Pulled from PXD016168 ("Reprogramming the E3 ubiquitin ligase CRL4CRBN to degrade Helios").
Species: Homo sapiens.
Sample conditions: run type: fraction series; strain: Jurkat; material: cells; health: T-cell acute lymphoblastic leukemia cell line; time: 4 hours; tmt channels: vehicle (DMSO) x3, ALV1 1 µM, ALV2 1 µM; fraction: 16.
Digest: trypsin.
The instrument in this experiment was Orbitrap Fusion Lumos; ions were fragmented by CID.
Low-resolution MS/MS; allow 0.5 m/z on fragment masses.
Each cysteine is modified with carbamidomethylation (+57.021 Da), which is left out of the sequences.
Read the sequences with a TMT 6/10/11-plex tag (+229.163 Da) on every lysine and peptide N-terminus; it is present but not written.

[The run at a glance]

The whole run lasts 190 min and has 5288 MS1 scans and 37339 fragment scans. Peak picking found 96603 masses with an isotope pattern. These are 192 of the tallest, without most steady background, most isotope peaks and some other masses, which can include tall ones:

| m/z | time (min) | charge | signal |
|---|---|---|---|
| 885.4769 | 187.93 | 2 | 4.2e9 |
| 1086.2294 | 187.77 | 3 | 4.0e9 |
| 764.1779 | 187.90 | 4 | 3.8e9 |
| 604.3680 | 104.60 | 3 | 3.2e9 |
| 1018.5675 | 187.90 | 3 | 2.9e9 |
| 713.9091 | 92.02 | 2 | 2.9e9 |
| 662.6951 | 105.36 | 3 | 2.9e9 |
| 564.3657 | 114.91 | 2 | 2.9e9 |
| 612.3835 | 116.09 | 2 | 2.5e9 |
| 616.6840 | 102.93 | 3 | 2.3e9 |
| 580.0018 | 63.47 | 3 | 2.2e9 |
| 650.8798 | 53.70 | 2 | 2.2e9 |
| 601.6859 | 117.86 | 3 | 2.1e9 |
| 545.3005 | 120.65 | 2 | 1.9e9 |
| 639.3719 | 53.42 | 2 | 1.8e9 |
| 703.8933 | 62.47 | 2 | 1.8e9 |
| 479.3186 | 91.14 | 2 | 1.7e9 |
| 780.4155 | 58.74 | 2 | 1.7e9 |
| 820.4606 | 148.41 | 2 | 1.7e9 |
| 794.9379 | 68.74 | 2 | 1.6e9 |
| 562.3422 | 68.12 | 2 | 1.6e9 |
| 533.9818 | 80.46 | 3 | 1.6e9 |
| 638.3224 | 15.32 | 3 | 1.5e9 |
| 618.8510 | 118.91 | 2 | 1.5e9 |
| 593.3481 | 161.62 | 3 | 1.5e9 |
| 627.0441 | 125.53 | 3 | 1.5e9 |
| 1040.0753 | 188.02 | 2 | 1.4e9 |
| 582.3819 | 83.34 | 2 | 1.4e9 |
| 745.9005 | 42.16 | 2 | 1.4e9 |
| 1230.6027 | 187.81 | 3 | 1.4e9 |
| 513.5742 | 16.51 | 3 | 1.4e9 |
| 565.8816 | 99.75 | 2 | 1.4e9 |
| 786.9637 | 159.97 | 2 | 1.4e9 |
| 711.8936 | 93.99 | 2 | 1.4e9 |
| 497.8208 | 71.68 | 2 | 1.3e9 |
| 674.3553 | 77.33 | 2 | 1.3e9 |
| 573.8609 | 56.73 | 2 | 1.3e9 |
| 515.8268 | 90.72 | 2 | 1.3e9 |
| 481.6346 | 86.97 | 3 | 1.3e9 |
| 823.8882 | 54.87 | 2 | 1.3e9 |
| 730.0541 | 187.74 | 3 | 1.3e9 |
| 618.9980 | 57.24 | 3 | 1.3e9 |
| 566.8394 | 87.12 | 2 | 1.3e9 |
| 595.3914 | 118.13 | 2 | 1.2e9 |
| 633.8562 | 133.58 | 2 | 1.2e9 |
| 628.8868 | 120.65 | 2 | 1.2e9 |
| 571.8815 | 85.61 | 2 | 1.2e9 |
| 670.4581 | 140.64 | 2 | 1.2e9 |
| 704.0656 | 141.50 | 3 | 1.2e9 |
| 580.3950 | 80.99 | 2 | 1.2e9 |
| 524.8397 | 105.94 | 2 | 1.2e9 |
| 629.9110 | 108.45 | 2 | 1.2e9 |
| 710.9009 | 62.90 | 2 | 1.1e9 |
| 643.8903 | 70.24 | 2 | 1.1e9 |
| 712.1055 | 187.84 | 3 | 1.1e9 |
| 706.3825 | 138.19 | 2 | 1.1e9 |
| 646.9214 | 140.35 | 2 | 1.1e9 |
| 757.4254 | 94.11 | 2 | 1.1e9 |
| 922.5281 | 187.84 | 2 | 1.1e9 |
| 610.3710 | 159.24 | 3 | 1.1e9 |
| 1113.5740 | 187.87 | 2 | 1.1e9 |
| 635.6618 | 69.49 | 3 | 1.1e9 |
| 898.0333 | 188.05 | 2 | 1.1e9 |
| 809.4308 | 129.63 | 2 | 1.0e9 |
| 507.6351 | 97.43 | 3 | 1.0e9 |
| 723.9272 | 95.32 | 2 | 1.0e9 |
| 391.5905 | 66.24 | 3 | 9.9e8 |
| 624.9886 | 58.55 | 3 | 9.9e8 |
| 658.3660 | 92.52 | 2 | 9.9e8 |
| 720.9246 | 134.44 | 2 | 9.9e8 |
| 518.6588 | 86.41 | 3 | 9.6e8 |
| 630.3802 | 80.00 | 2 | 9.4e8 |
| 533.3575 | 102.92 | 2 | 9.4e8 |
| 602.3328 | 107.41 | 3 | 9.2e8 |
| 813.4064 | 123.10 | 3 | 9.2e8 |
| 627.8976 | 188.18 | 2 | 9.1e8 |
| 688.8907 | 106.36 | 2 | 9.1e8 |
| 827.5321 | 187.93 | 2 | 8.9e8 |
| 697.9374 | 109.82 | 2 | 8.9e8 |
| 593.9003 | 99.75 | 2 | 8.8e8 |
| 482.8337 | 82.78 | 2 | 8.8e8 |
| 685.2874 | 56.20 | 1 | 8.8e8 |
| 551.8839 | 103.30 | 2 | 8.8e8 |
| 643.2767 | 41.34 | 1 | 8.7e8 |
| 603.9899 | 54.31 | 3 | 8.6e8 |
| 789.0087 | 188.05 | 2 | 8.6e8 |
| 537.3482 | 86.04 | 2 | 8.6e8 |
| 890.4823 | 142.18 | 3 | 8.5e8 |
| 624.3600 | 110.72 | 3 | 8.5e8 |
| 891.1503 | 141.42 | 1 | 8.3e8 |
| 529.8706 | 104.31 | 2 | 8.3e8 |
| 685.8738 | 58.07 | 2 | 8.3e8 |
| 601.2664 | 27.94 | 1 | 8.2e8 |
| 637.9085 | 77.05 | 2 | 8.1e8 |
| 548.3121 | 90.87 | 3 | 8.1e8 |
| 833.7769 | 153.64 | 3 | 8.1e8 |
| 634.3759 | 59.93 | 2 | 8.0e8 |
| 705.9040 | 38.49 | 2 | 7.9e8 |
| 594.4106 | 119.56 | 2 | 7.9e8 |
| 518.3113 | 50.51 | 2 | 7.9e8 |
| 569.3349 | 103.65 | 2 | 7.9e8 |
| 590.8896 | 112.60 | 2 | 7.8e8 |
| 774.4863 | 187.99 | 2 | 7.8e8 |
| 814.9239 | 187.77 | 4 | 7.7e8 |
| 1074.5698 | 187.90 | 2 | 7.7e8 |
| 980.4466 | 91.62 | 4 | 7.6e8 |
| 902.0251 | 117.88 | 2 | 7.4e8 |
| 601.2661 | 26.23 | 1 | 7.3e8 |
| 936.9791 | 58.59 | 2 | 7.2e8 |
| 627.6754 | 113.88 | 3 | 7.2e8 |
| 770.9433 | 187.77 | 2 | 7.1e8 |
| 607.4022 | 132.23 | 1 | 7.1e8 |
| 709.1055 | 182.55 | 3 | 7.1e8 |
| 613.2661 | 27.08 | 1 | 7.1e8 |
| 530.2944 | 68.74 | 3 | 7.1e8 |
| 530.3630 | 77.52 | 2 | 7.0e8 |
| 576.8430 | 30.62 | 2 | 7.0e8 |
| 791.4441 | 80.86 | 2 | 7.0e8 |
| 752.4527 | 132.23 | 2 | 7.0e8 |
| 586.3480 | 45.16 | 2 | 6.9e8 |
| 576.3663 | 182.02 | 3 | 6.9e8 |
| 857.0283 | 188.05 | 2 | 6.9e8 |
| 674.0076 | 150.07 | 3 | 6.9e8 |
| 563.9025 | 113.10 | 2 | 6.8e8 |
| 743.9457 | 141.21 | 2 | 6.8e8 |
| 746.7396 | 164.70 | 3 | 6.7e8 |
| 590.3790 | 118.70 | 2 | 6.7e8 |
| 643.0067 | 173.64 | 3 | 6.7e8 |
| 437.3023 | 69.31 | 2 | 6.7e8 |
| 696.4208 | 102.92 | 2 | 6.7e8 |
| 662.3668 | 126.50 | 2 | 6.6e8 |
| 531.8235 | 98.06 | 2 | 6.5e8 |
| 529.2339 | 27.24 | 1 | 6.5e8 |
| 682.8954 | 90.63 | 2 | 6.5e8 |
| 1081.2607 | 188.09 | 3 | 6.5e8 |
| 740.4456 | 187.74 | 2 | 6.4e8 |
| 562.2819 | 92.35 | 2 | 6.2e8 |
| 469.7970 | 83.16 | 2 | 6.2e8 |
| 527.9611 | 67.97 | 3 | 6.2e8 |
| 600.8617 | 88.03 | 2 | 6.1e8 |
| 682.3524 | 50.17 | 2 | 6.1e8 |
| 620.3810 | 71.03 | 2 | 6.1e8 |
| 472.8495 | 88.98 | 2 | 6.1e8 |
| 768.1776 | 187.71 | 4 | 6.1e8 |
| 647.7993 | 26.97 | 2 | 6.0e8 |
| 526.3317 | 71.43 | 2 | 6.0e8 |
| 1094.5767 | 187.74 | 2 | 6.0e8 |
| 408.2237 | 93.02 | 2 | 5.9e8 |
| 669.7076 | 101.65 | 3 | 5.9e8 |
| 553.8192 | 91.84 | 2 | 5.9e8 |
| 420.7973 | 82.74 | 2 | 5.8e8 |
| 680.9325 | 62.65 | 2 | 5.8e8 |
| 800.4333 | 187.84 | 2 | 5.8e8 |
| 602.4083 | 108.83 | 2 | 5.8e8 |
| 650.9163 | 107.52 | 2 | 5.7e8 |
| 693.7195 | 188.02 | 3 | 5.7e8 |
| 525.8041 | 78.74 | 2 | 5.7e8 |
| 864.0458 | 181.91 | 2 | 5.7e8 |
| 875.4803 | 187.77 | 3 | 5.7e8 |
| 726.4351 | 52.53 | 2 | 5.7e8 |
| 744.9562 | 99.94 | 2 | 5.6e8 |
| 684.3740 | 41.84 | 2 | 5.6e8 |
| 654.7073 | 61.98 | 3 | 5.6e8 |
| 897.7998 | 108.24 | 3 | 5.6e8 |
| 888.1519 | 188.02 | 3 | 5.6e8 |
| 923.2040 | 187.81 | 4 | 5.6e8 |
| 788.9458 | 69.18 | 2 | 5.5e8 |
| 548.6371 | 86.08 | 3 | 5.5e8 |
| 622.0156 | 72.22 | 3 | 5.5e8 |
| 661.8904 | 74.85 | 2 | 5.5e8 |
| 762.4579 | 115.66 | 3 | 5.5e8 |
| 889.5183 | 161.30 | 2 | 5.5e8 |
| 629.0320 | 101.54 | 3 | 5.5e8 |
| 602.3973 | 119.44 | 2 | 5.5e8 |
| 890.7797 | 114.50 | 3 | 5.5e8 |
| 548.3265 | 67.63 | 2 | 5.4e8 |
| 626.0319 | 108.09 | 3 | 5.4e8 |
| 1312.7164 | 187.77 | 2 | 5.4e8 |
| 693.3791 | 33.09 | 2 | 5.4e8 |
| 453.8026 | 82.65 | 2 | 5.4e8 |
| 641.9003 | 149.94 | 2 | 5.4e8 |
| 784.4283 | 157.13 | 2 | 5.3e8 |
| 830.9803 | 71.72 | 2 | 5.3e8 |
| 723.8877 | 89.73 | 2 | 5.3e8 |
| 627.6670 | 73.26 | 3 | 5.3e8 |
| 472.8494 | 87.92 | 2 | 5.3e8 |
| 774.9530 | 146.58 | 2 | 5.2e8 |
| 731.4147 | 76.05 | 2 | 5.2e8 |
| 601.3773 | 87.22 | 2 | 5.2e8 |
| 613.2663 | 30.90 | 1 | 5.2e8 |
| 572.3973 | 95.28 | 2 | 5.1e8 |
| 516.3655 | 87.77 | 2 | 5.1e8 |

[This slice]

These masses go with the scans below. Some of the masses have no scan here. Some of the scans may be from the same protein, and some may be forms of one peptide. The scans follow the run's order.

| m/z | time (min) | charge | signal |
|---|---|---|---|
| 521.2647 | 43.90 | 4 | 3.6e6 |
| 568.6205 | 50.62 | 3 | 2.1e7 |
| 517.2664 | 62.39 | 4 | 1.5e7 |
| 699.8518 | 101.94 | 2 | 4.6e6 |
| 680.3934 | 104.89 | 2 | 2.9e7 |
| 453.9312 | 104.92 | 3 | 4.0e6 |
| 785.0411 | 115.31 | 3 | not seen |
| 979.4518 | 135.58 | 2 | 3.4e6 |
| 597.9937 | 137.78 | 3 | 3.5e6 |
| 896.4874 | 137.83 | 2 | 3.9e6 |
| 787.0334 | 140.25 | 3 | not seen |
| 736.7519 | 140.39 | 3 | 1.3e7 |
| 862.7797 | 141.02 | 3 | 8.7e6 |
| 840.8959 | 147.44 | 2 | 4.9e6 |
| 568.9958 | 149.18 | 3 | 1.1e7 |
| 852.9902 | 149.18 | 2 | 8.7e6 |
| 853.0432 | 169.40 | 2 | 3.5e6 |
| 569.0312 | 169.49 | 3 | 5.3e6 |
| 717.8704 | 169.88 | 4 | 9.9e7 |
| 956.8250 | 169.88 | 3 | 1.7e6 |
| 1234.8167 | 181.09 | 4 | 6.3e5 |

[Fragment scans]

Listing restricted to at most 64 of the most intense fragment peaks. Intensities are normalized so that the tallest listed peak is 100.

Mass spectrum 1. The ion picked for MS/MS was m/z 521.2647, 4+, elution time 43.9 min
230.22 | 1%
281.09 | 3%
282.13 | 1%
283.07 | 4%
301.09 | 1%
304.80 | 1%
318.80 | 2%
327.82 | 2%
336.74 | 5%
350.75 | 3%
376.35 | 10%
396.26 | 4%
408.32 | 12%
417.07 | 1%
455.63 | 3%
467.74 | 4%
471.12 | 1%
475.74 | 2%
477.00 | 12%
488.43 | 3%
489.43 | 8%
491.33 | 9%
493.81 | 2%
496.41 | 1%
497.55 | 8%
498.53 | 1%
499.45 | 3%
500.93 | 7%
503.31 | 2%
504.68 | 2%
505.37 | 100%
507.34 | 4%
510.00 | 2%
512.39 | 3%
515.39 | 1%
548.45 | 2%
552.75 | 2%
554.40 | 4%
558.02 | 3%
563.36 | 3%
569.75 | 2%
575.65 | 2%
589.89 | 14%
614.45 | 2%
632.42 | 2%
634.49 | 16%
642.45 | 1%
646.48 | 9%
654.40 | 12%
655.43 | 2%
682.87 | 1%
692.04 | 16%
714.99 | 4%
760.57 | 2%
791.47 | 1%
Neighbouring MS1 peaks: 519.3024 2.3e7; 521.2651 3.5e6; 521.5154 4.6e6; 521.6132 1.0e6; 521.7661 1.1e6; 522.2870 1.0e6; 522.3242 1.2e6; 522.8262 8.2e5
Explained peaks: 376.35 (y1), 491.33 (y2), 654.40 (y3), 327.82 (y3++), 396.26 (y4++), 488.43 (y6++), 552.75 (y7++), 634.49 (y8++), 692.04 (y9++), 760.57 (y10++), 563.36 (b3), 350.75 (b4++), 408.32 (b5++), 554.40 (b7++), 589.89 (b8++), 646.48 (b9++), 714.99 (b10++), 477.00 (b10+++), 655.43 (y3 iso1)
Best hit: VSM(ox)HDYEALHYDK - 99%

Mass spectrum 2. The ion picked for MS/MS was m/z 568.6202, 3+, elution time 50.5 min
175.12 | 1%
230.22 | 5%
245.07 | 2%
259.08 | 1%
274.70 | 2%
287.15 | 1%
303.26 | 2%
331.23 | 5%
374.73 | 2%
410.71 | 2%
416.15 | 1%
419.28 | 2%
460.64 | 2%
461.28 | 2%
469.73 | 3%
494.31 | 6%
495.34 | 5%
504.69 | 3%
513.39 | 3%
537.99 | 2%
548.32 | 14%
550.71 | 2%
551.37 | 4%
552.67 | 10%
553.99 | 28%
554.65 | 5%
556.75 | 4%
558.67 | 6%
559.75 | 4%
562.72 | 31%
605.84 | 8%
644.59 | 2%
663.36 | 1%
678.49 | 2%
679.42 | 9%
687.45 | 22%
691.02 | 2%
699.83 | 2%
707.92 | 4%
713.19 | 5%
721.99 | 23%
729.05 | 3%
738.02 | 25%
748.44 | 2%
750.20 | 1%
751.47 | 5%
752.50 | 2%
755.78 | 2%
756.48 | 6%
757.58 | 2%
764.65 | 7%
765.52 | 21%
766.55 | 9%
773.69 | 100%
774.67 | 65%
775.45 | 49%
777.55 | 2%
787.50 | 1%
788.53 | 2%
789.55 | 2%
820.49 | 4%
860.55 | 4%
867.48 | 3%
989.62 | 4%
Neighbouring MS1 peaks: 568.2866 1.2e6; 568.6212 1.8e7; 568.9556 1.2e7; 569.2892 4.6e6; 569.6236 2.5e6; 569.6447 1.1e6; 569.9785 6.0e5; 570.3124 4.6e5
Explained peaks: no ion series assigned
Best hit: no peptide assigned

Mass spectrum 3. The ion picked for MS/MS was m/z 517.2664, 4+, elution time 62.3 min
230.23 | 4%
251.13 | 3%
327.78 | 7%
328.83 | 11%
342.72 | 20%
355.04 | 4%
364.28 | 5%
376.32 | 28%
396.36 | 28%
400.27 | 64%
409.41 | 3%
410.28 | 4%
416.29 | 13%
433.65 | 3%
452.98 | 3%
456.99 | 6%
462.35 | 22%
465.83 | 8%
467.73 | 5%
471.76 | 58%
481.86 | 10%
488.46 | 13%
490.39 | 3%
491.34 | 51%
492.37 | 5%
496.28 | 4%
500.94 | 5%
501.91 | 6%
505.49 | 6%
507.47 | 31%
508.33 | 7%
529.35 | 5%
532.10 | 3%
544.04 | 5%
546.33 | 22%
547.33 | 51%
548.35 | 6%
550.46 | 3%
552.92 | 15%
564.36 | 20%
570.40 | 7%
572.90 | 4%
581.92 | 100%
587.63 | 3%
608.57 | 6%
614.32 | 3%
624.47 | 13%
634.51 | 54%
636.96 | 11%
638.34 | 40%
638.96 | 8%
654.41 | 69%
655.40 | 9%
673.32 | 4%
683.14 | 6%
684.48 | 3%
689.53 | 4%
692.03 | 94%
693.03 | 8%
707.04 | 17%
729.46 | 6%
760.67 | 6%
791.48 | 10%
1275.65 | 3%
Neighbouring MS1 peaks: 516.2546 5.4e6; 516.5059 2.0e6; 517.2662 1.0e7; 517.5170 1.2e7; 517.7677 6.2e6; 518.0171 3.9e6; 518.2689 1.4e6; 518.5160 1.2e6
Compared with scan 1, this peptide measures about 15.99 Da lighter. The peaks in common include scan 1's y2, y3, y3++, y4++, y6++, y7++, y8++ and y9++. Shifted by that mass, divided by the ion's charge: that scan's b3 to 547.33, b4++ to 342.72, b5++ to 400.27, b7++ to 546.33, b8++ to 581.92.
Explained peaks: 376.32 (y1), 491.34 (y2), 654.41 (y3), 327.78 (y3++), 791.48 (y4), 396.36 (y4++), 452.98 (y5++), 488.46 (y6++), 552.92 (y7++), 634.51 (y8++), 692.03 (y9++), 507.47 (y10+++), 416.29 (b2), 547.33 (b3), 684.48 (b4), 342.72 (b4++), 400.27 (b5++), 481.86 (b6++), 546.33 (b7++), 581.92 (b8++), 1275.65 (b9), 638.34 (b9++), 707.04 (b10++), 471.76 (b10+++), 564.36 (b12+++), 529.35 (b3-H2O), 572.90 (b8-H2O++), 492.37 (y2 iso1), 548.35 (b3 iso1), 655.40 (y3 iso1)
Best hit: VSMHDYEALHYDK - 99%

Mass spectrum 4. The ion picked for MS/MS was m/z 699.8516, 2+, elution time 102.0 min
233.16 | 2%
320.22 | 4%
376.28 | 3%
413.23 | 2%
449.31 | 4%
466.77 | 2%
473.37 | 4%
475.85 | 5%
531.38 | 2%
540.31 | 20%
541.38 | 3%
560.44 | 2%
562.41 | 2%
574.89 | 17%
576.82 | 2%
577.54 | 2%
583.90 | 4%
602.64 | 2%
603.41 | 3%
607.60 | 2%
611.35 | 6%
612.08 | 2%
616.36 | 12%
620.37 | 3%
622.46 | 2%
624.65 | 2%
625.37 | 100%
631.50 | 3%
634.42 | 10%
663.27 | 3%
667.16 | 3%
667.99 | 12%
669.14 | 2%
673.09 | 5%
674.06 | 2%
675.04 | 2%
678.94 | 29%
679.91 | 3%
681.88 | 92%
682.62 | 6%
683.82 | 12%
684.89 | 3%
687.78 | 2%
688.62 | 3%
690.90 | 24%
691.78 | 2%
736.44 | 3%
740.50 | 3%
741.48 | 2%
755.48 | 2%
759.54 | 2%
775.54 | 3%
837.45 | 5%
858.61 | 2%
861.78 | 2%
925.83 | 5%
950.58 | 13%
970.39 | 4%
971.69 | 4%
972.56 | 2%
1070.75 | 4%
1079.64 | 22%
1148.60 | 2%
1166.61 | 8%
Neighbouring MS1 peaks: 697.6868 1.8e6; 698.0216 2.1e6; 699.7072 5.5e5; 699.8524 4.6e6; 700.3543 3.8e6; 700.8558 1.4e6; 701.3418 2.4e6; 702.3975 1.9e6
Explained peaks: 320.22 (y3), 449.31 (y4), 562.41 (y5), 736.44 (b4), 837.45 (b5), 950.58 (b6), 1079.64 (b7), 1166.61 (b8), 1148.60 (b8-H2O), 690.90 (prec-H2O++)
Best hit: DNYNTLESTL - 90%

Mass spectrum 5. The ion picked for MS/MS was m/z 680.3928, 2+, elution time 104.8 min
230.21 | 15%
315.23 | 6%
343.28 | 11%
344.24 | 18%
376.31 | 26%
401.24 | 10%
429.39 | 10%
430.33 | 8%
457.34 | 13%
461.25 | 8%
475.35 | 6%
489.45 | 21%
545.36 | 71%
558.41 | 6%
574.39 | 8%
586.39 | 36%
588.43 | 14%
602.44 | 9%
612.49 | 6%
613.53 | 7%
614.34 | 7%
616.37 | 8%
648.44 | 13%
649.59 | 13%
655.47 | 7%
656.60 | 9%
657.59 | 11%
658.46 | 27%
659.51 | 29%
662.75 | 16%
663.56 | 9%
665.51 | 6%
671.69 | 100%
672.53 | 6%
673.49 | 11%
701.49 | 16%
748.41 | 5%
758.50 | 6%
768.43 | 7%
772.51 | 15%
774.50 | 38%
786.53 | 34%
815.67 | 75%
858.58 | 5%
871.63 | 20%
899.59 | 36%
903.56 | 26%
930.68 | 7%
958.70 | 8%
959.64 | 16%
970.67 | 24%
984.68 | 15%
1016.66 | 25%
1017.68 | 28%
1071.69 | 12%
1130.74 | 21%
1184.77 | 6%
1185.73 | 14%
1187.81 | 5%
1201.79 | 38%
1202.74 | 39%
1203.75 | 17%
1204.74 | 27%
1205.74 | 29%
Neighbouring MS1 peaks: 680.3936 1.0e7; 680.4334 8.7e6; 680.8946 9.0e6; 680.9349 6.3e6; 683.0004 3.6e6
Explained peaks: 461.25 (y4), 574.39 (y5), 774.50 (y7), 903.56 (y8), 1016.66 (y9), 344.24 (b1), 457.34 (b2), 586.39 (b3), 673.49 (b4), 786.53 (b5), 899.59 (b6), 970.67 (b7), 1071.69 (b8), 1185.73 (b9), 655.47 (b4-H2O), 768.43 (b5-H2O), 429.39 (a2), 558.41 (a3), 758.50 (a5), 871.63 (a6), 671.69 (prec-H2O++)
Best hit: NLESLLATNR - 99%

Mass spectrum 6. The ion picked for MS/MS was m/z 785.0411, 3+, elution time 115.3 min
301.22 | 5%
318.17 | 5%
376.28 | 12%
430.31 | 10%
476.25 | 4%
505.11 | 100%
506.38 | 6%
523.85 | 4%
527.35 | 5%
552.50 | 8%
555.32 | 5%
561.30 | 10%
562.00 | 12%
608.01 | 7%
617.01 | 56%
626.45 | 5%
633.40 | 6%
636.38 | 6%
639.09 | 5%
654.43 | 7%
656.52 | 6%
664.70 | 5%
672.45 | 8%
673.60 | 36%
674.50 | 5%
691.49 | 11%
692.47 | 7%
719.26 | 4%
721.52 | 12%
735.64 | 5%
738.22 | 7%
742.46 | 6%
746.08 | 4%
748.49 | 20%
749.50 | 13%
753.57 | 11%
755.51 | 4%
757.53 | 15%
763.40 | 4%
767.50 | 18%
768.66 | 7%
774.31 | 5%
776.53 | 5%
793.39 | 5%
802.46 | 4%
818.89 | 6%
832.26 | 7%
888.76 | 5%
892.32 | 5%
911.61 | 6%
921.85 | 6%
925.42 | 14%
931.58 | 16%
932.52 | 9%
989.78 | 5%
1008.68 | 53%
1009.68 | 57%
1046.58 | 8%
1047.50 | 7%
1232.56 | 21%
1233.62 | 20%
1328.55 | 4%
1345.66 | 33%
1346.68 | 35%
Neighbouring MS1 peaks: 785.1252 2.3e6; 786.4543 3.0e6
Explained peaks: 376.28 (y1), 691.49 (y3), 748.49 (y4), 911.61 (y5), 1008.68 (y6), 561.30 (y7++), 654.43 (y9++), 776.53 (y11++), 301.22 (b1), 527.35 (b3), 802.46 (b5), 931.58 (b6), 1046.58 (b7), 1232.56 (b9), 617.01 (b9++), 1345.66 (b10), 673.60 (b10++), 767.50 (y11-H2O++), 505.11 (y6++ or y2), 749.50 (y4 iso1), 932.52 (b6 iso1), 1233.62 (b9 iso1)
Best hit: APEDCEDGELPYGWEK - 99%

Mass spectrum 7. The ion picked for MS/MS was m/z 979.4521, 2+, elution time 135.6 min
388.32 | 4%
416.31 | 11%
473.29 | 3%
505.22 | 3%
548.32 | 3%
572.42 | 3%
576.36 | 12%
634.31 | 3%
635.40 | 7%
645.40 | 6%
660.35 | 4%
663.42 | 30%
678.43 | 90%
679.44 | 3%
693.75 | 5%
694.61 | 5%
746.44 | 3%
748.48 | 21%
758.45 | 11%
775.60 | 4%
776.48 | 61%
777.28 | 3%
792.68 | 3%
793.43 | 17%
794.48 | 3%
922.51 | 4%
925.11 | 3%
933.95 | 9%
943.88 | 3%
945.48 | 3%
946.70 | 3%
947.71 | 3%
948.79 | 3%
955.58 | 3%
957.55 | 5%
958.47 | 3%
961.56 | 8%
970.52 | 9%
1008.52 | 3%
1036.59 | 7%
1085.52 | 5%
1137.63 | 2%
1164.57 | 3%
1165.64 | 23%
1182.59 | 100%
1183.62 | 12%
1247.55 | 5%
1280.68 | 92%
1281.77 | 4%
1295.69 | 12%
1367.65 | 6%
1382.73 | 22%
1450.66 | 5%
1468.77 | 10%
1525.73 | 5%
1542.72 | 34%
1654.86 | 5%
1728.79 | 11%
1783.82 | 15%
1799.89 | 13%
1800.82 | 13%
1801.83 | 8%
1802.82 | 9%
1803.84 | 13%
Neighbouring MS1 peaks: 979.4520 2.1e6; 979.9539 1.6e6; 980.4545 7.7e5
Explained peaks: 678.43 (y5), 793.43 (y6), 922.51 (y7), 1085.52 (y8), 1182.59 (y9), 1295.69 (y10), 1382.73 (y11), 1542.72 (y12), 416.31 (b1), 576.36 (b2), 663.42 (b3), 776.48 (b4), 1036.59 (b6), 1165.64 (b7), 1280.68 (b8), 1367.65 (b9), 1468.77 (b10), 1654.86 (b11), 1783.82 (b12), 473.29 (y3-NH3), 660.35 (y5-H2O), 1164.57 (y9-H2O), 1525.73 (y12-NH3), 645.40 (b3-H2O), 758.45 (b4-H2O), 1450.66 (b10-H2O), 388.32 (a1), 548.32 (a2), 635.40 (a3), 748.48 (a4), 1008.52 (a6), 1137.63 (a7), 970.52 (prec-H2O++), 679.44 (y5 iso1), 777.28 (b4 iso1), 794.48 (y6 iso1), 1183.62 (y9 iso1), 1281.77 (b8 iso1)
Best hit: WCSLPYEDSTWER - 99%

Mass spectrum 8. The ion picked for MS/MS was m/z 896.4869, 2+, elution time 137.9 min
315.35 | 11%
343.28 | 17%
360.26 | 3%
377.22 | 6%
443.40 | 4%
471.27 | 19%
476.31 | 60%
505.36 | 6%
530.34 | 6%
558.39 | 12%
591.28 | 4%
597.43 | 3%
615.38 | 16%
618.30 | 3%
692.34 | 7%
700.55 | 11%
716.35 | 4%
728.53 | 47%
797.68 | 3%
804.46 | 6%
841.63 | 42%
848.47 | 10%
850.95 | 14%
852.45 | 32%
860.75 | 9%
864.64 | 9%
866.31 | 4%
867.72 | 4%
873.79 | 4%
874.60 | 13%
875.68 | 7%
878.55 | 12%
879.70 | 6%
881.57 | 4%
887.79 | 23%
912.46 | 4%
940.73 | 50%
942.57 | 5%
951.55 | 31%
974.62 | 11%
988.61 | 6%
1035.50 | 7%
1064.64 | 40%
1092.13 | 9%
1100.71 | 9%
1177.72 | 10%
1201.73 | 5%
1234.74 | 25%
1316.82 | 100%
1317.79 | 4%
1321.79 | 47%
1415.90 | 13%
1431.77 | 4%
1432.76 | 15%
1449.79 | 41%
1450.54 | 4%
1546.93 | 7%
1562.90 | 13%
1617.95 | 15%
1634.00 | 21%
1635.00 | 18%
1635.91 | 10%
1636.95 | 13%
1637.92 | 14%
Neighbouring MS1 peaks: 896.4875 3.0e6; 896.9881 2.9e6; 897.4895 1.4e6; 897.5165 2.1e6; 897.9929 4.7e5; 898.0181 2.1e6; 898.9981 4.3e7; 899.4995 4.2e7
Explained peaks: 377.22 (y3), 476.31 (y4), 591.28 (y5), 692.34 (y6), 852.45 (y7), 951.55 (y8), 1064.64 (y9), 1177.72 (y10), 1234.74 (y11), 1321.79 (y12), 1449.79 (y13), 343.28 (b1), 471.27 (b2), 558.39 (b3), 615.38 (b4), 728.53 (b5), 841.63 (b6), 940.73 (b7), 1100.71 (b8), 1201.73 (b9), 1316.82 (b10), 1415.90 (b11), 1546.93 (b12), 1617.95 (b13), 360.26 (y3-NH3), 1431.77 (y13-H2O), 1432.76 (y13-NH3), 597.43 (b4-H2O), 315.35 (a1), 443.40 (a2), 530.34 (a3), 700.55 (a5), 887.79 (prec-H2O++), 1317.79 (b10 iso1)
Best hit: LQSGILVCTDVMAR - 99%

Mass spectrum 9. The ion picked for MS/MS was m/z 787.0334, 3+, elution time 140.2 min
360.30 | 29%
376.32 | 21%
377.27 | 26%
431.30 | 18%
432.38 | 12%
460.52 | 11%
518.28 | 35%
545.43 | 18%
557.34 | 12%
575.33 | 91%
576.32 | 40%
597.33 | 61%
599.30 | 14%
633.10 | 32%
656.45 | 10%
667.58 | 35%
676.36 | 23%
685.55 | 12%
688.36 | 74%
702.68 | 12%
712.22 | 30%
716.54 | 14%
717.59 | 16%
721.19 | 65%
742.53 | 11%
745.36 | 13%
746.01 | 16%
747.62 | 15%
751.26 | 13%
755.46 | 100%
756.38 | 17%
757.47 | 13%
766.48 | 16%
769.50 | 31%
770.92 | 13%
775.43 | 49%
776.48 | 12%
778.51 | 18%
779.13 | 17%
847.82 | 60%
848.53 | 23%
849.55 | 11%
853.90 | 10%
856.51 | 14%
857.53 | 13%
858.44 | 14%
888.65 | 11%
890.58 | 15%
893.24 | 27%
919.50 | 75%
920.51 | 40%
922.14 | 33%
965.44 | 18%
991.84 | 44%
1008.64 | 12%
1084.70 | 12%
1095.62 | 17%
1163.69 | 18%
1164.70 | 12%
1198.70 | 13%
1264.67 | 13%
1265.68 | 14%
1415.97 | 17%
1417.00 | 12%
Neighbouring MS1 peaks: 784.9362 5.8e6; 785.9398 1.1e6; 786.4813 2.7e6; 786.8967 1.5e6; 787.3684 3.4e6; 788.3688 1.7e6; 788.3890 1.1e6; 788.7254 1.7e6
Explained peaks: 360.30 (y3), 431.30 (y4), 518.28 (y5), 575.33 (y6), 688.36 (y7), 848.53 (y8), 1095.62 (y10), 721.19 (y13++), 991.84 (y18++), 377.27 (b1), 545.43 (b3), 919.50 (b6), 1163.69 (b8), 1264.67 (b9), 633.10 (b9++), 893.24 (b13++), 557.34 (y6-H2O), 667.58 (b10-H2O++), 747.62 (b11-H2O++), 676.36 (b4 or b10++), 576.32 (y6 iso1), 849.55 (y8 iso1), 920.51 (b6 iso1), 1164.70 (b8 iso1)
Best hit: FPAMNEPFTSCCIGSAGQR - 99%

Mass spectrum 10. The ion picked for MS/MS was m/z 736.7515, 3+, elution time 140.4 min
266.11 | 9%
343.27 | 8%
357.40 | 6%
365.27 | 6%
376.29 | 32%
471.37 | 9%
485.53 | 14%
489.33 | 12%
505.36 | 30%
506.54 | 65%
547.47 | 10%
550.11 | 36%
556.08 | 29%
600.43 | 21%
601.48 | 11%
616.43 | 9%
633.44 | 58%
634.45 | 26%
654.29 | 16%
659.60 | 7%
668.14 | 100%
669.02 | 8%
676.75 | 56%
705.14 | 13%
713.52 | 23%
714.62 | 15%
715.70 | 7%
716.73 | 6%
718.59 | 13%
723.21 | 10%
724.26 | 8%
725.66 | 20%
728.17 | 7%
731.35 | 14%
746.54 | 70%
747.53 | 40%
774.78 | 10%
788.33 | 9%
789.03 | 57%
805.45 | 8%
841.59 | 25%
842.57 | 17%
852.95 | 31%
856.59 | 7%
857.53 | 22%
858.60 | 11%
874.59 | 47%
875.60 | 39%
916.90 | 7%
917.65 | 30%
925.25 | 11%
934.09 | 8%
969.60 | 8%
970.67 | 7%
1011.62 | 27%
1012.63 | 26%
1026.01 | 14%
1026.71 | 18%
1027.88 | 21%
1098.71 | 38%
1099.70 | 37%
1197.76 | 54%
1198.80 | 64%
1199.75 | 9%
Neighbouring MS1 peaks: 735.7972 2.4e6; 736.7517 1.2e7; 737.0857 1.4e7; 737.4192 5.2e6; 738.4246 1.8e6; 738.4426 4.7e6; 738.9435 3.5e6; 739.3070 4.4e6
Explained peaks: 376.29 (y1), 505.36 (y2), 633.44 (y3), 746.54 (y4), 874.59 (y5), 1011.62 (y6), 506.54 (y6++), 556.08 (y7++), 343.27 (b1), 471.37 (b2), 600.43 (b3), 713.52 (b4), 357.40 (b4++), 841.59 (b5), 969.60 (b6), 485.53 (b6++), 1098.71 (b7), 550.11 (b7++), 1197.76 (b8), 668.14 (b9++), 852.95 (b12++), 916.90 (b13++), 616.43 (y3-NH3), 856.59 (y5-H2O), 857.53 (y5-NH3), 634.45 (y3 iso1), 747.53 (y4 iso1), 842.57 (b5 iso1), 858.60 (y5-NH3 iso1)
Best hit: IQELQQEVHQLQEK - 99%

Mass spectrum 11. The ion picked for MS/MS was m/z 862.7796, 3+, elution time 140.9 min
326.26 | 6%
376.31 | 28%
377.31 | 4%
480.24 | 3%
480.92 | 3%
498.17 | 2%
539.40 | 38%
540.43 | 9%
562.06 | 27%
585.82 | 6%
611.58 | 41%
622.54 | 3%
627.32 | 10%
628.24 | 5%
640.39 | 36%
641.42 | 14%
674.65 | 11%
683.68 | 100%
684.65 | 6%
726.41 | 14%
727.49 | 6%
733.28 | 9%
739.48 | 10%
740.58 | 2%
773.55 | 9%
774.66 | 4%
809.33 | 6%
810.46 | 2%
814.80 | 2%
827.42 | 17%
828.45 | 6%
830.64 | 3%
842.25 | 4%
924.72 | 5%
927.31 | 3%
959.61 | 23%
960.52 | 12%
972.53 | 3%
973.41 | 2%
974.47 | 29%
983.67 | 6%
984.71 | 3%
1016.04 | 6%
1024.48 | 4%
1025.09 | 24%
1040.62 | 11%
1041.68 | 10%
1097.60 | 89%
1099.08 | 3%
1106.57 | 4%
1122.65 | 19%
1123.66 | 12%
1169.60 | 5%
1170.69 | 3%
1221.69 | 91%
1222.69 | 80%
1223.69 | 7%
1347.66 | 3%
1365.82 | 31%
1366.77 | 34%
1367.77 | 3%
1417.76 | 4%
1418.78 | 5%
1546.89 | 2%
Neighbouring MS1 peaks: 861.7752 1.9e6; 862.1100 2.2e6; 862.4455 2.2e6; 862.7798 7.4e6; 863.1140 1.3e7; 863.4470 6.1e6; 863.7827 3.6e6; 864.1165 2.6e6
Explained peaks: 376.31 (y1), 539.40 (y2), 640.39 (y3), 739.48 (y4), 983.67 (y6), 1040.62 (y7), 1169.60 (y8), 1365.82 (y10), 683.68 (y10++), 733.28 (y11++), 773.55 (b5), 830.64 (b6), 959.61 (b7), 562.06 (b8++), 1221.69 (b9), 611.58 (b9++), 1417.76 (b11), 1546.89 (b12), 924.72 (b15++), 974.47 (b16++), 1024.48 (b17++), 622.54 (y3-H2O), 674.65 (y10-H2O++), 1122.65 (b8 or y18++), 377.31 (y1 iso1), 540.43 (y2 iso1), 641.42 (y3 iso1), 740.58 (y4 iso1), 774.66 (b5 iso1), 960.52 (b7 iso1), 984.71 (y6 iso1), 1041.68 (y7 iso1), 1170.69 (y8 iso1), 1222.69 (b9 iso1), 1418.78 (b11 iso1)
Best hit: ISDVEGEYVPVEGDEVTYK - 99%

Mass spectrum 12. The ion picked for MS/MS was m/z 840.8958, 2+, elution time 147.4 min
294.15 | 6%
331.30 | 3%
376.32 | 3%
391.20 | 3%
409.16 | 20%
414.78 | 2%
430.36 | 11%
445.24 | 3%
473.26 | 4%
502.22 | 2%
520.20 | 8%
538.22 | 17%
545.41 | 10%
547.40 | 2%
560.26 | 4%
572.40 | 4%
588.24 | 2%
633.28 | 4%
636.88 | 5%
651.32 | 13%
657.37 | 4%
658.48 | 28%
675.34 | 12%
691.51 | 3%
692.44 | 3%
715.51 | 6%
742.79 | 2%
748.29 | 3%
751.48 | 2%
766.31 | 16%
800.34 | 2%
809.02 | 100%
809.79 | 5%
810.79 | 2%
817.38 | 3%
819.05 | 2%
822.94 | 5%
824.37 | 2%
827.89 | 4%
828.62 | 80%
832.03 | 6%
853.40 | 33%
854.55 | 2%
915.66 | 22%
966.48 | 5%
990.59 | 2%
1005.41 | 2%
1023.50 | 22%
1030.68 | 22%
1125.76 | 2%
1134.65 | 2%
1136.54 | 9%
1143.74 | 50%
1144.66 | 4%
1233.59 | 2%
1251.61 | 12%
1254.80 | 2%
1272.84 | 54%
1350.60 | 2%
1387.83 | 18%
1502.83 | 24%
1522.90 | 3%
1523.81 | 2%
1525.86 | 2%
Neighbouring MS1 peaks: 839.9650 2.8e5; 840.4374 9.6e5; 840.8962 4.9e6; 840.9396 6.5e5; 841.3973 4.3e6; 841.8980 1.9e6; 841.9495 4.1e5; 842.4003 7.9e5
Explained peaks: 294.15 (y2), 409.16 (y3), 538.22 (y4), 651.32 (y5), 766.31 (y6), 853.40 (y7), 966.48 (y8), 1023.50 (y9), 1136.54 (y10), 1251.61 (y11), 331.30 (b1), 430.36 (b2), 545.41 (b3), 658.48 (b4), 715.51 (b5), 828.62 (b6), 915.66 (b7), 1030.68 (b8), 1143.74 (b9), 1272.84 (b10), 1387.83 (b11), 1502.83 (b12), 391.20 (y3-H2O), 520.20 (y4-H2O), 633.28 (y5-H2O), 748.29 (y6-H2O), 1005.41 (y9-H2O), 1233.59 (y11-H2O), 1125.76 (b9-H2O), 1254.80 (b10-H2O), 832.03 (prec-H2O++), 854.55 (y7 iso1), 1144.66 (b9 iso1)
Best hit: TVDLGISDLEDDC - 99%

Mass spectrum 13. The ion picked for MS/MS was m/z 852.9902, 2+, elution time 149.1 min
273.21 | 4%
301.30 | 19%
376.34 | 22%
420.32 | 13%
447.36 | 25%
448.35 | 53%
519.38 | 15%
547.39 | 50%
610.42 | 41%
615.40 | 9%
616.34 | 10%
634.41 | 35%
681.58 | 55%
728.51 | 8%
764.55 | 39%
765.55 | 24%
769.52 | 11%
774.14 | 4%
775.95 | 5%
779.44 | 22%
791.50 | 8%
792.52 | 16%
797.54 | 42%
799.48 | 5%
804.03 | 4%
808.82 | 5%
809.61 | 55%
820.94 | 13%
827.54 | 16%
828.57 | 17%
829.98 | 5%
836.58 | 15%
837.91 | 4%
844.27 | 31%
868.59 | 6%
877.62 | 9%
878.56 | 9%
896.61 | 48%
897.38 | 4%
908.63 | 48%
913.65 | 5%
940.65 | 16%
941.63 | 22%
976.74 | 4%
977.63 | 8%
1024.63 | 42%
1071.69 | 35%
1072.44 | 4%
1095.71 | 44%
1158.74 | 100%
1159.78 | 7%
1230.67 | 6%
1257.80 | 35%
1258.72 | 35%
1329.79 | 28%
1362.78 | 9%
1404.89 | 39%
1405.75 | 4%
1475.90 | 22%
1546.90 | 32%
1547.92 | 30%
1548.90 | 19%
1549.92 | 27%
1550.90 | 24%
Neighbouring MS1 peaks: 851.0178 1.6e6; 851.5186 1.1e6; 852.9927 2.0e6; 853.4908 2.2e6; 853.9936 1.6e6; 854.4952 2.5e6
Explained peaks: 376.34 (y1), 447.36 (y2), 610.42 (y3), 681.58 (y4), 809.61 (y5), 908.63 (y6), 1071.69 (y7), 1158.74 (y8), 1257.80 (y9), 1404.89 (y10), 301.30 (b1), 448.35 (b2), 547.39 (b3), 634.41 (b4), 797.54 (b5), 896.61 (b6), 1024.63 (b7), 1095.71 (b8), 1258.72 (b9), 1329.79 (b10), 791.50 (y5-H2O), 792.52 (y5-NH3), 616.34 (b4-H2O), 779.44 (b5-H2O), 273.21 (a1), 420.32 (a2), 519.38 (a3), 769.52 (a5), 868.59 (a6), 1230.67 (a9), 844.27 (prec-H2O++), 1159.78 (y8 iso1), 1405.75 (y10 iso1)
Best hit: AFVSYVQAYAK - 99%

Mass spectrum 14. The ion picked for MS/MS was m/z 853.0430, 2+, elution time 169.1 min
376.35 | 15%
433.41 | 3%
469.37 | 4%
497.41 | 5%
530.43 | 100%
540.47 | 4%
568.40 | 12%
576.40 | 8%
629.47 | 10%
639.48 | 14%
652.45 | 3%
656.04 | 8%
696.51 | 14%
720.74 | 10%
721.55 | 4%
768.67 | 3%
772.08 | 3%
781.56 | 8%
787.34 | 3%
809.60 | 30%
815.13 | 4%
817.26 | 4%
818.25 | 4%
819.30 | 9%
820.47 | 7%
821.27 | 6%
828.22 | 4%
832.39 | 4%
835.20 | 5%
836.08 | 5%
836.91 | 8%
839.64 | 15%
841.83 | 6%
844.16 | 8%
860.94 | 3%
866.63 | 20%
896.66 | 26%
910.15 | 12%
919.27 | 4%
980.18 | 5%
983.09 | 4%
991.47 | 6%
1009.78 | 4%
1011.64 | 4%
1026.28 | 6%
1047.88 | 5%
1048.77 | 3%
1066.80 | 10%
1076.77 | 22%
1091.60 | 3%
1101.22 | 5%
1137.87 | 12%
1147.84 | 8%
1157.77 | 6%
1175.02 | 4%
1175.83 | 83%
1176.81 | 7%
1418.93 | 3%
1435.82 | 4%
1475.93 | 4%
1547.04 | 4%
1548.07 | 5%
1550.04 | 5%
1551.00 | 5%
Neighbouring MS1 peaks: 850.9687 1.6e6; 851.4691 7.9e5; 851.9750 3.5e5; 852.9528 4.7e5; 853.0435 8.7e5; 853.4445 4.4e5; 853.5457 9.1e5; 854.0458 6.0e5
Explained peaks: 376.35 (y1), 433.41 (y2), 530.43 (y3), 629.47 (y4), 839.64 (y6), 896.66 (y7), 1009.78 (y8), 1066.80 (y9), 1137.87 (y10), 1418.93 (y13), 497.41 (b3), 568.40 (b4), 639.48 (b5), 696.51 (b6), 809.60 (b7), 866.63 (b8), 1076.77 (b10), 1175.83 (b11), 1157.77 (b11-H2O), 469.37 (a3), 540.47 (a4), 781.56 (a7), 1147.84 (a11), 844.16 (prec-H2O++), 1176.81 (b11 iso1)
Best hit: GPLAAGLGPLVPGK - 99%

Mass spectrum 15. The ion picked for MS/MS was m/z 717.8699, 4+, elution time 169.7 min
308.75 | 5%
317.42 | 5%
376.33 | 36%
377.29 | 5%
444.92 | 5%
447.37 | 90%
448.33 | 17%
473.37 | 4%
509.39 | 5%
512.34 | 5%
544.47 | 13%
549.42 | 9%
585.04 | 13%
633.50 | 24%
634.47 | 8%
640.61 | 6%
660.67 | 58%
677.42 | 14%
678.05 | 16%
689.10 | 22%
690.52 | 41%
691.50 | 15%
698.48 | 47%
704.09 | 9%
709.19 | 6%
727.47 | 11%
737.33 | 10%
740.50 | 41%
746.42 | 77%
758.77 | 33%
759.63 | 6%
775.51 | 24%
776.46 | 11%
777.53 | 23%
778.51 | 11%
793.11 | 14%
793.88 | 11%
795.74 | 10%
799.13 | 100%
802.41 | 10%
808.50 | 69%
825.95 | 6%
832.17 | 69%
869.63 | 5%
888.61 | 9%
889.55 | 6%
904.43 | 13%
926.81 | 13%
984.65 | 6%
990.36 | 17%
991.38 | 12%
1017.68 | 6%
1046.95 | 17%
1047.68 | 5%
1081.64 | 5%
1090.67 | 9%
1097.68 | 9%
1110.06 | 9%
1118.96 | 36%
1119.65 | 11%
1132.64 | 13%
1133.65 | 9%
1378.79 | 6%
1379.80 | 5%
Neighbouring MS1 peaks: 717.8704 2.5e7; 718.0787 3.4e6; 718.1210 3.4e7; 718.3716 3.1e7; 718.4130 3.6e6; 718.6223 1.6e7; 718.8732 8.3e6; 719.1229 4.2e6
Explained peaks: 376.33 (y1), 447.37 (y2), 633.50 (y3), 317.42 (y3++), 690.52 (y4), 777.53 (y5), 677.42 (y11++), 795.74 (y13++), 926.81 (y15++), 1047.68 (y17++), 775.51 (b5), 888.61 (b6), 444.92 (b6++), 1017.68 (b7), 509.39 (b7++), 1132.64 (b8), 1378.79 (b10), 758.77 (b11++), 904.43 (b14++), 990.36 (b16++), 660.67 (b16+++), 1046.95 (b17++), 698.48 (b17+++), 727.47 (b18+++), 1118.96 (b19++), 808.50 (b20+++), 832.17 (b21+++), 377.29 (y1 iso1), 448.33 (y2 iso1), 634.47 (y3 iso1), 691.50 (y4 iso1), 776.46 (b5 iso1), 778.51 (y5 iso1), 889.55 (b6 iso1), 1133.65 (b8 iso1), 1379.80 (b10 iso1)
Best hit: ELSTDIEDFVHPGHGDLSGWAK - 99%

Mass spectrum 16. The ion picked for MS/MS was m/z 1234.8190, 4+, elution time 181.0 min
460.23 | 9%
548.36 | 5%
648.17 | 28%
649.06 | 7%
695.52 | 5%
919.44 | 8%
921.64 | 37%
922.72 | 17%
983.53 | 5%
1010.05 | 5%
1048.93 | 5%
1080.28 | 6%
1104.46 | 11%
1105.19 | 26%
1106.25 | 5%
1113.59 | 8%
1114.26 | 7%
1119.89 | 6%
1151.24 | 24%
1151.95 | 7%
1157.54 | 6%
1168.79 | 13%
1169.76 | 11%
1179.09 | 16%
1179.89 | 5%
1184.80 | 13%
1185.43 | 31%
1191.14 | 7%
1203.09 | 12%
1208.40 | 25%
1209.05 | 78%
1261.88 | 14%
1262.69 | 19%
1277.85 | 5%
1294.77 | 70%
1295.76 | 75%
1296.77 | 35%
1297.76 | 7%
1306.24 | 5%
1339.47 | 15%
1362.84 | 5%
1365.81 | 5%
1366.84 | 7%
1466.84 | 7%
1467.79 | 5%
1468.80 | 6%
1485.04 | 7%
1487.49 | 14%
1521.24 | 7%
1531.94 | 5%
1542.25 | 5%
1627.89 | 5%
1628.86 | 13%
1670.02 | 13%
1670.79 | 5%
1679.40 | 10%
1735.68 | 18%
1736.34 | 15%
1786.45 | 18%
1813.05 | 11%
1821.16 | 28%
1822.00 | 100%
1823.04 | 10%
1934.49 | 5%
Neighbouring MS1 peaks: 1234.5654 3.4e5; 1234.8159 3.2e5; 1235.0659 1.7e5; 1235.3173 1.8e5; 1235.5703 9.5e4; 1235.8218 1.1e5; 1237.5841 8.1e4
Explained peaks: 548.36 (y3), 695.52 (y4), 921.64 (y6), 1294.77 (y9), 648.17 (y9++), 1365.81 (y10), 1466.84 (y11), 460.23 (b2), 983.53 (b16++), 1104.46 (b18++), 1168.79 (b19++), 1261.88 (b20++), 1362.84 (b22++), 1627.89 (b27++), 1821.16 (b31++), 922.72 (y6 iso1), 1467.79 (y11 iso1)
Best hit: DDPPTHSQPDSDDEAEEIQWSDDENTATLTAPEFPEFATK selected as M+2 - 50%; or DDPPTHSQPDSDDEAEEIQWSDDEN(deam)TATLTAPEFPEFATK selected as M+1 - 20%; or DDPPTHSQ(deam)PDSDDEAEEIQWSDDENTATLTAPEFPEFATK selected as M+1 - 10%; or DDPPTHSQPDSDDEAEEIQ(deam)WSDDENTATLTAPEFPEFATK selected as M+1 - 5%
The extra dalton could be deamidation or an isotope peak.

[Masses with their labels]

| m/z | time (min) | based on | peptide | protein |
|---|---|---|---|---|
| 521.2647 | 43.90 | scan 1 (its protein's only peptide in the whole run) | VSM(ox)HDYEALHYDK | DGKZ (or a close relative) (rests on one peptide) |
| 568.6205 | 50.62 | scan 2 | no label | - |
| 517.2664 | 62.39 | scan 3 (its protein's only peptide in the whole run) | VSMHDYEALHYDK | DGKZ (or a close relative) (rests on one peptide) |
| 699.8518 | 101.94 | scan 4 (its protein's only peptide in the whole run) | DNYNTLESTL | C1orf43 (rests on one peptide) |
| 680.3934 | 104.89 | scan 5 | NLESLLATNR | CEP135 |
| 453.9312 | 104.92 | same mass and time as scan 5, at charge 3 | NLESLLATNR | CEP135 |
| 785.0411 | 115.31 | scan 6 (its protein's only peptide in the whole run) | APEDCEDGELPYGWEK | MAGI3 (rests on one peptide) |
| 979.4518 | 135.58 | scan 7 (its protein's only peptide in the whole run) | WCSLPYEDSTWER | CHD7 (rests on one peptide) |
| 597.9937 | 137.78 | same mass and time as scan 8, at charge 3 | LQSGILVCTDVMAR | DDX55 |
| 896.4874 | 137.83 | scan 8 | LQSGILVCTDVMAR | DDX55 |
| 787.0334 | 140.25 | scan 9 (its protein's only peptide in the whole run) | FPAMNEPFTSCCIGSAGQR | NBEAL1 (rests on one peptide) |
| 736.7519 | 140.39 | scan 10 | IQELQQEVHQLQEK | CEP135 |
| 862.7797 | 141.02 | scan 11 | ISDVEGEYVPVEGDEVTYK | CARHSP1 |
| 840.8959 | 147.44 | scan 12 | TVDLGISDLEDDC | DDX55 |
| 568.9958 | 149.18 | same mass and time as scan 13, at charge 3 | AFVSYVQAYAK | DDX55 |
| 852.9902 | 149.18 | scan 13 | AFVSYVQAYAK | DDX55 |
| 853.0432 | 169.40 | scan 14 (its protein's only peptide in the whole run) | GPLAAGLGPLVPGK | MAFG (rests on one peptide) |
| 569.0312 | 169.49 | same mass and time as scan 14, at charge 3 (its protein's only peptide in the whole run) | GPLAAGLGPLVPGK | MAFG (rests on one peptide) |
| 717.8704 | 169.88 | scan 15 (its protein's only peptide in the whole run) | ELSTDIEDFVHPGHGDLSGWAK | UNG (rests on one peptide) |
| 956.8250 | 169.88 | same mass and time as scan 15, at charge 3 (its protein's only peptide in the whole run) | ELSTDIEDFVHPGHGDLSGWAK | UNG (rests on one peptide) |
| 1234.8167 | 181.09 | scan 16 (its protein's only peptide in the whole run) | DDPPTHSQPDSDDEAEEIQWSDDENTATLTAPEFPEFATK selected as M+2 (uncertain) | CDC123 (rests on one peptide) |

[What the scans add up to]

- Scans 5 and 10: 2 peptides of Centrosomal protein of 135 kDa (CEP135, Q66GS9). These scans cover residues 206-219 and 1032-1041 of its 1140 residues.
- Scans 8, 12 and 13: 3 peptides of ATP-dependent RNA helicase DDX55 (DDX55, Q8NHQ9). These scans cover residues 317-330, 424-434 and 588-600 of its 600 residues.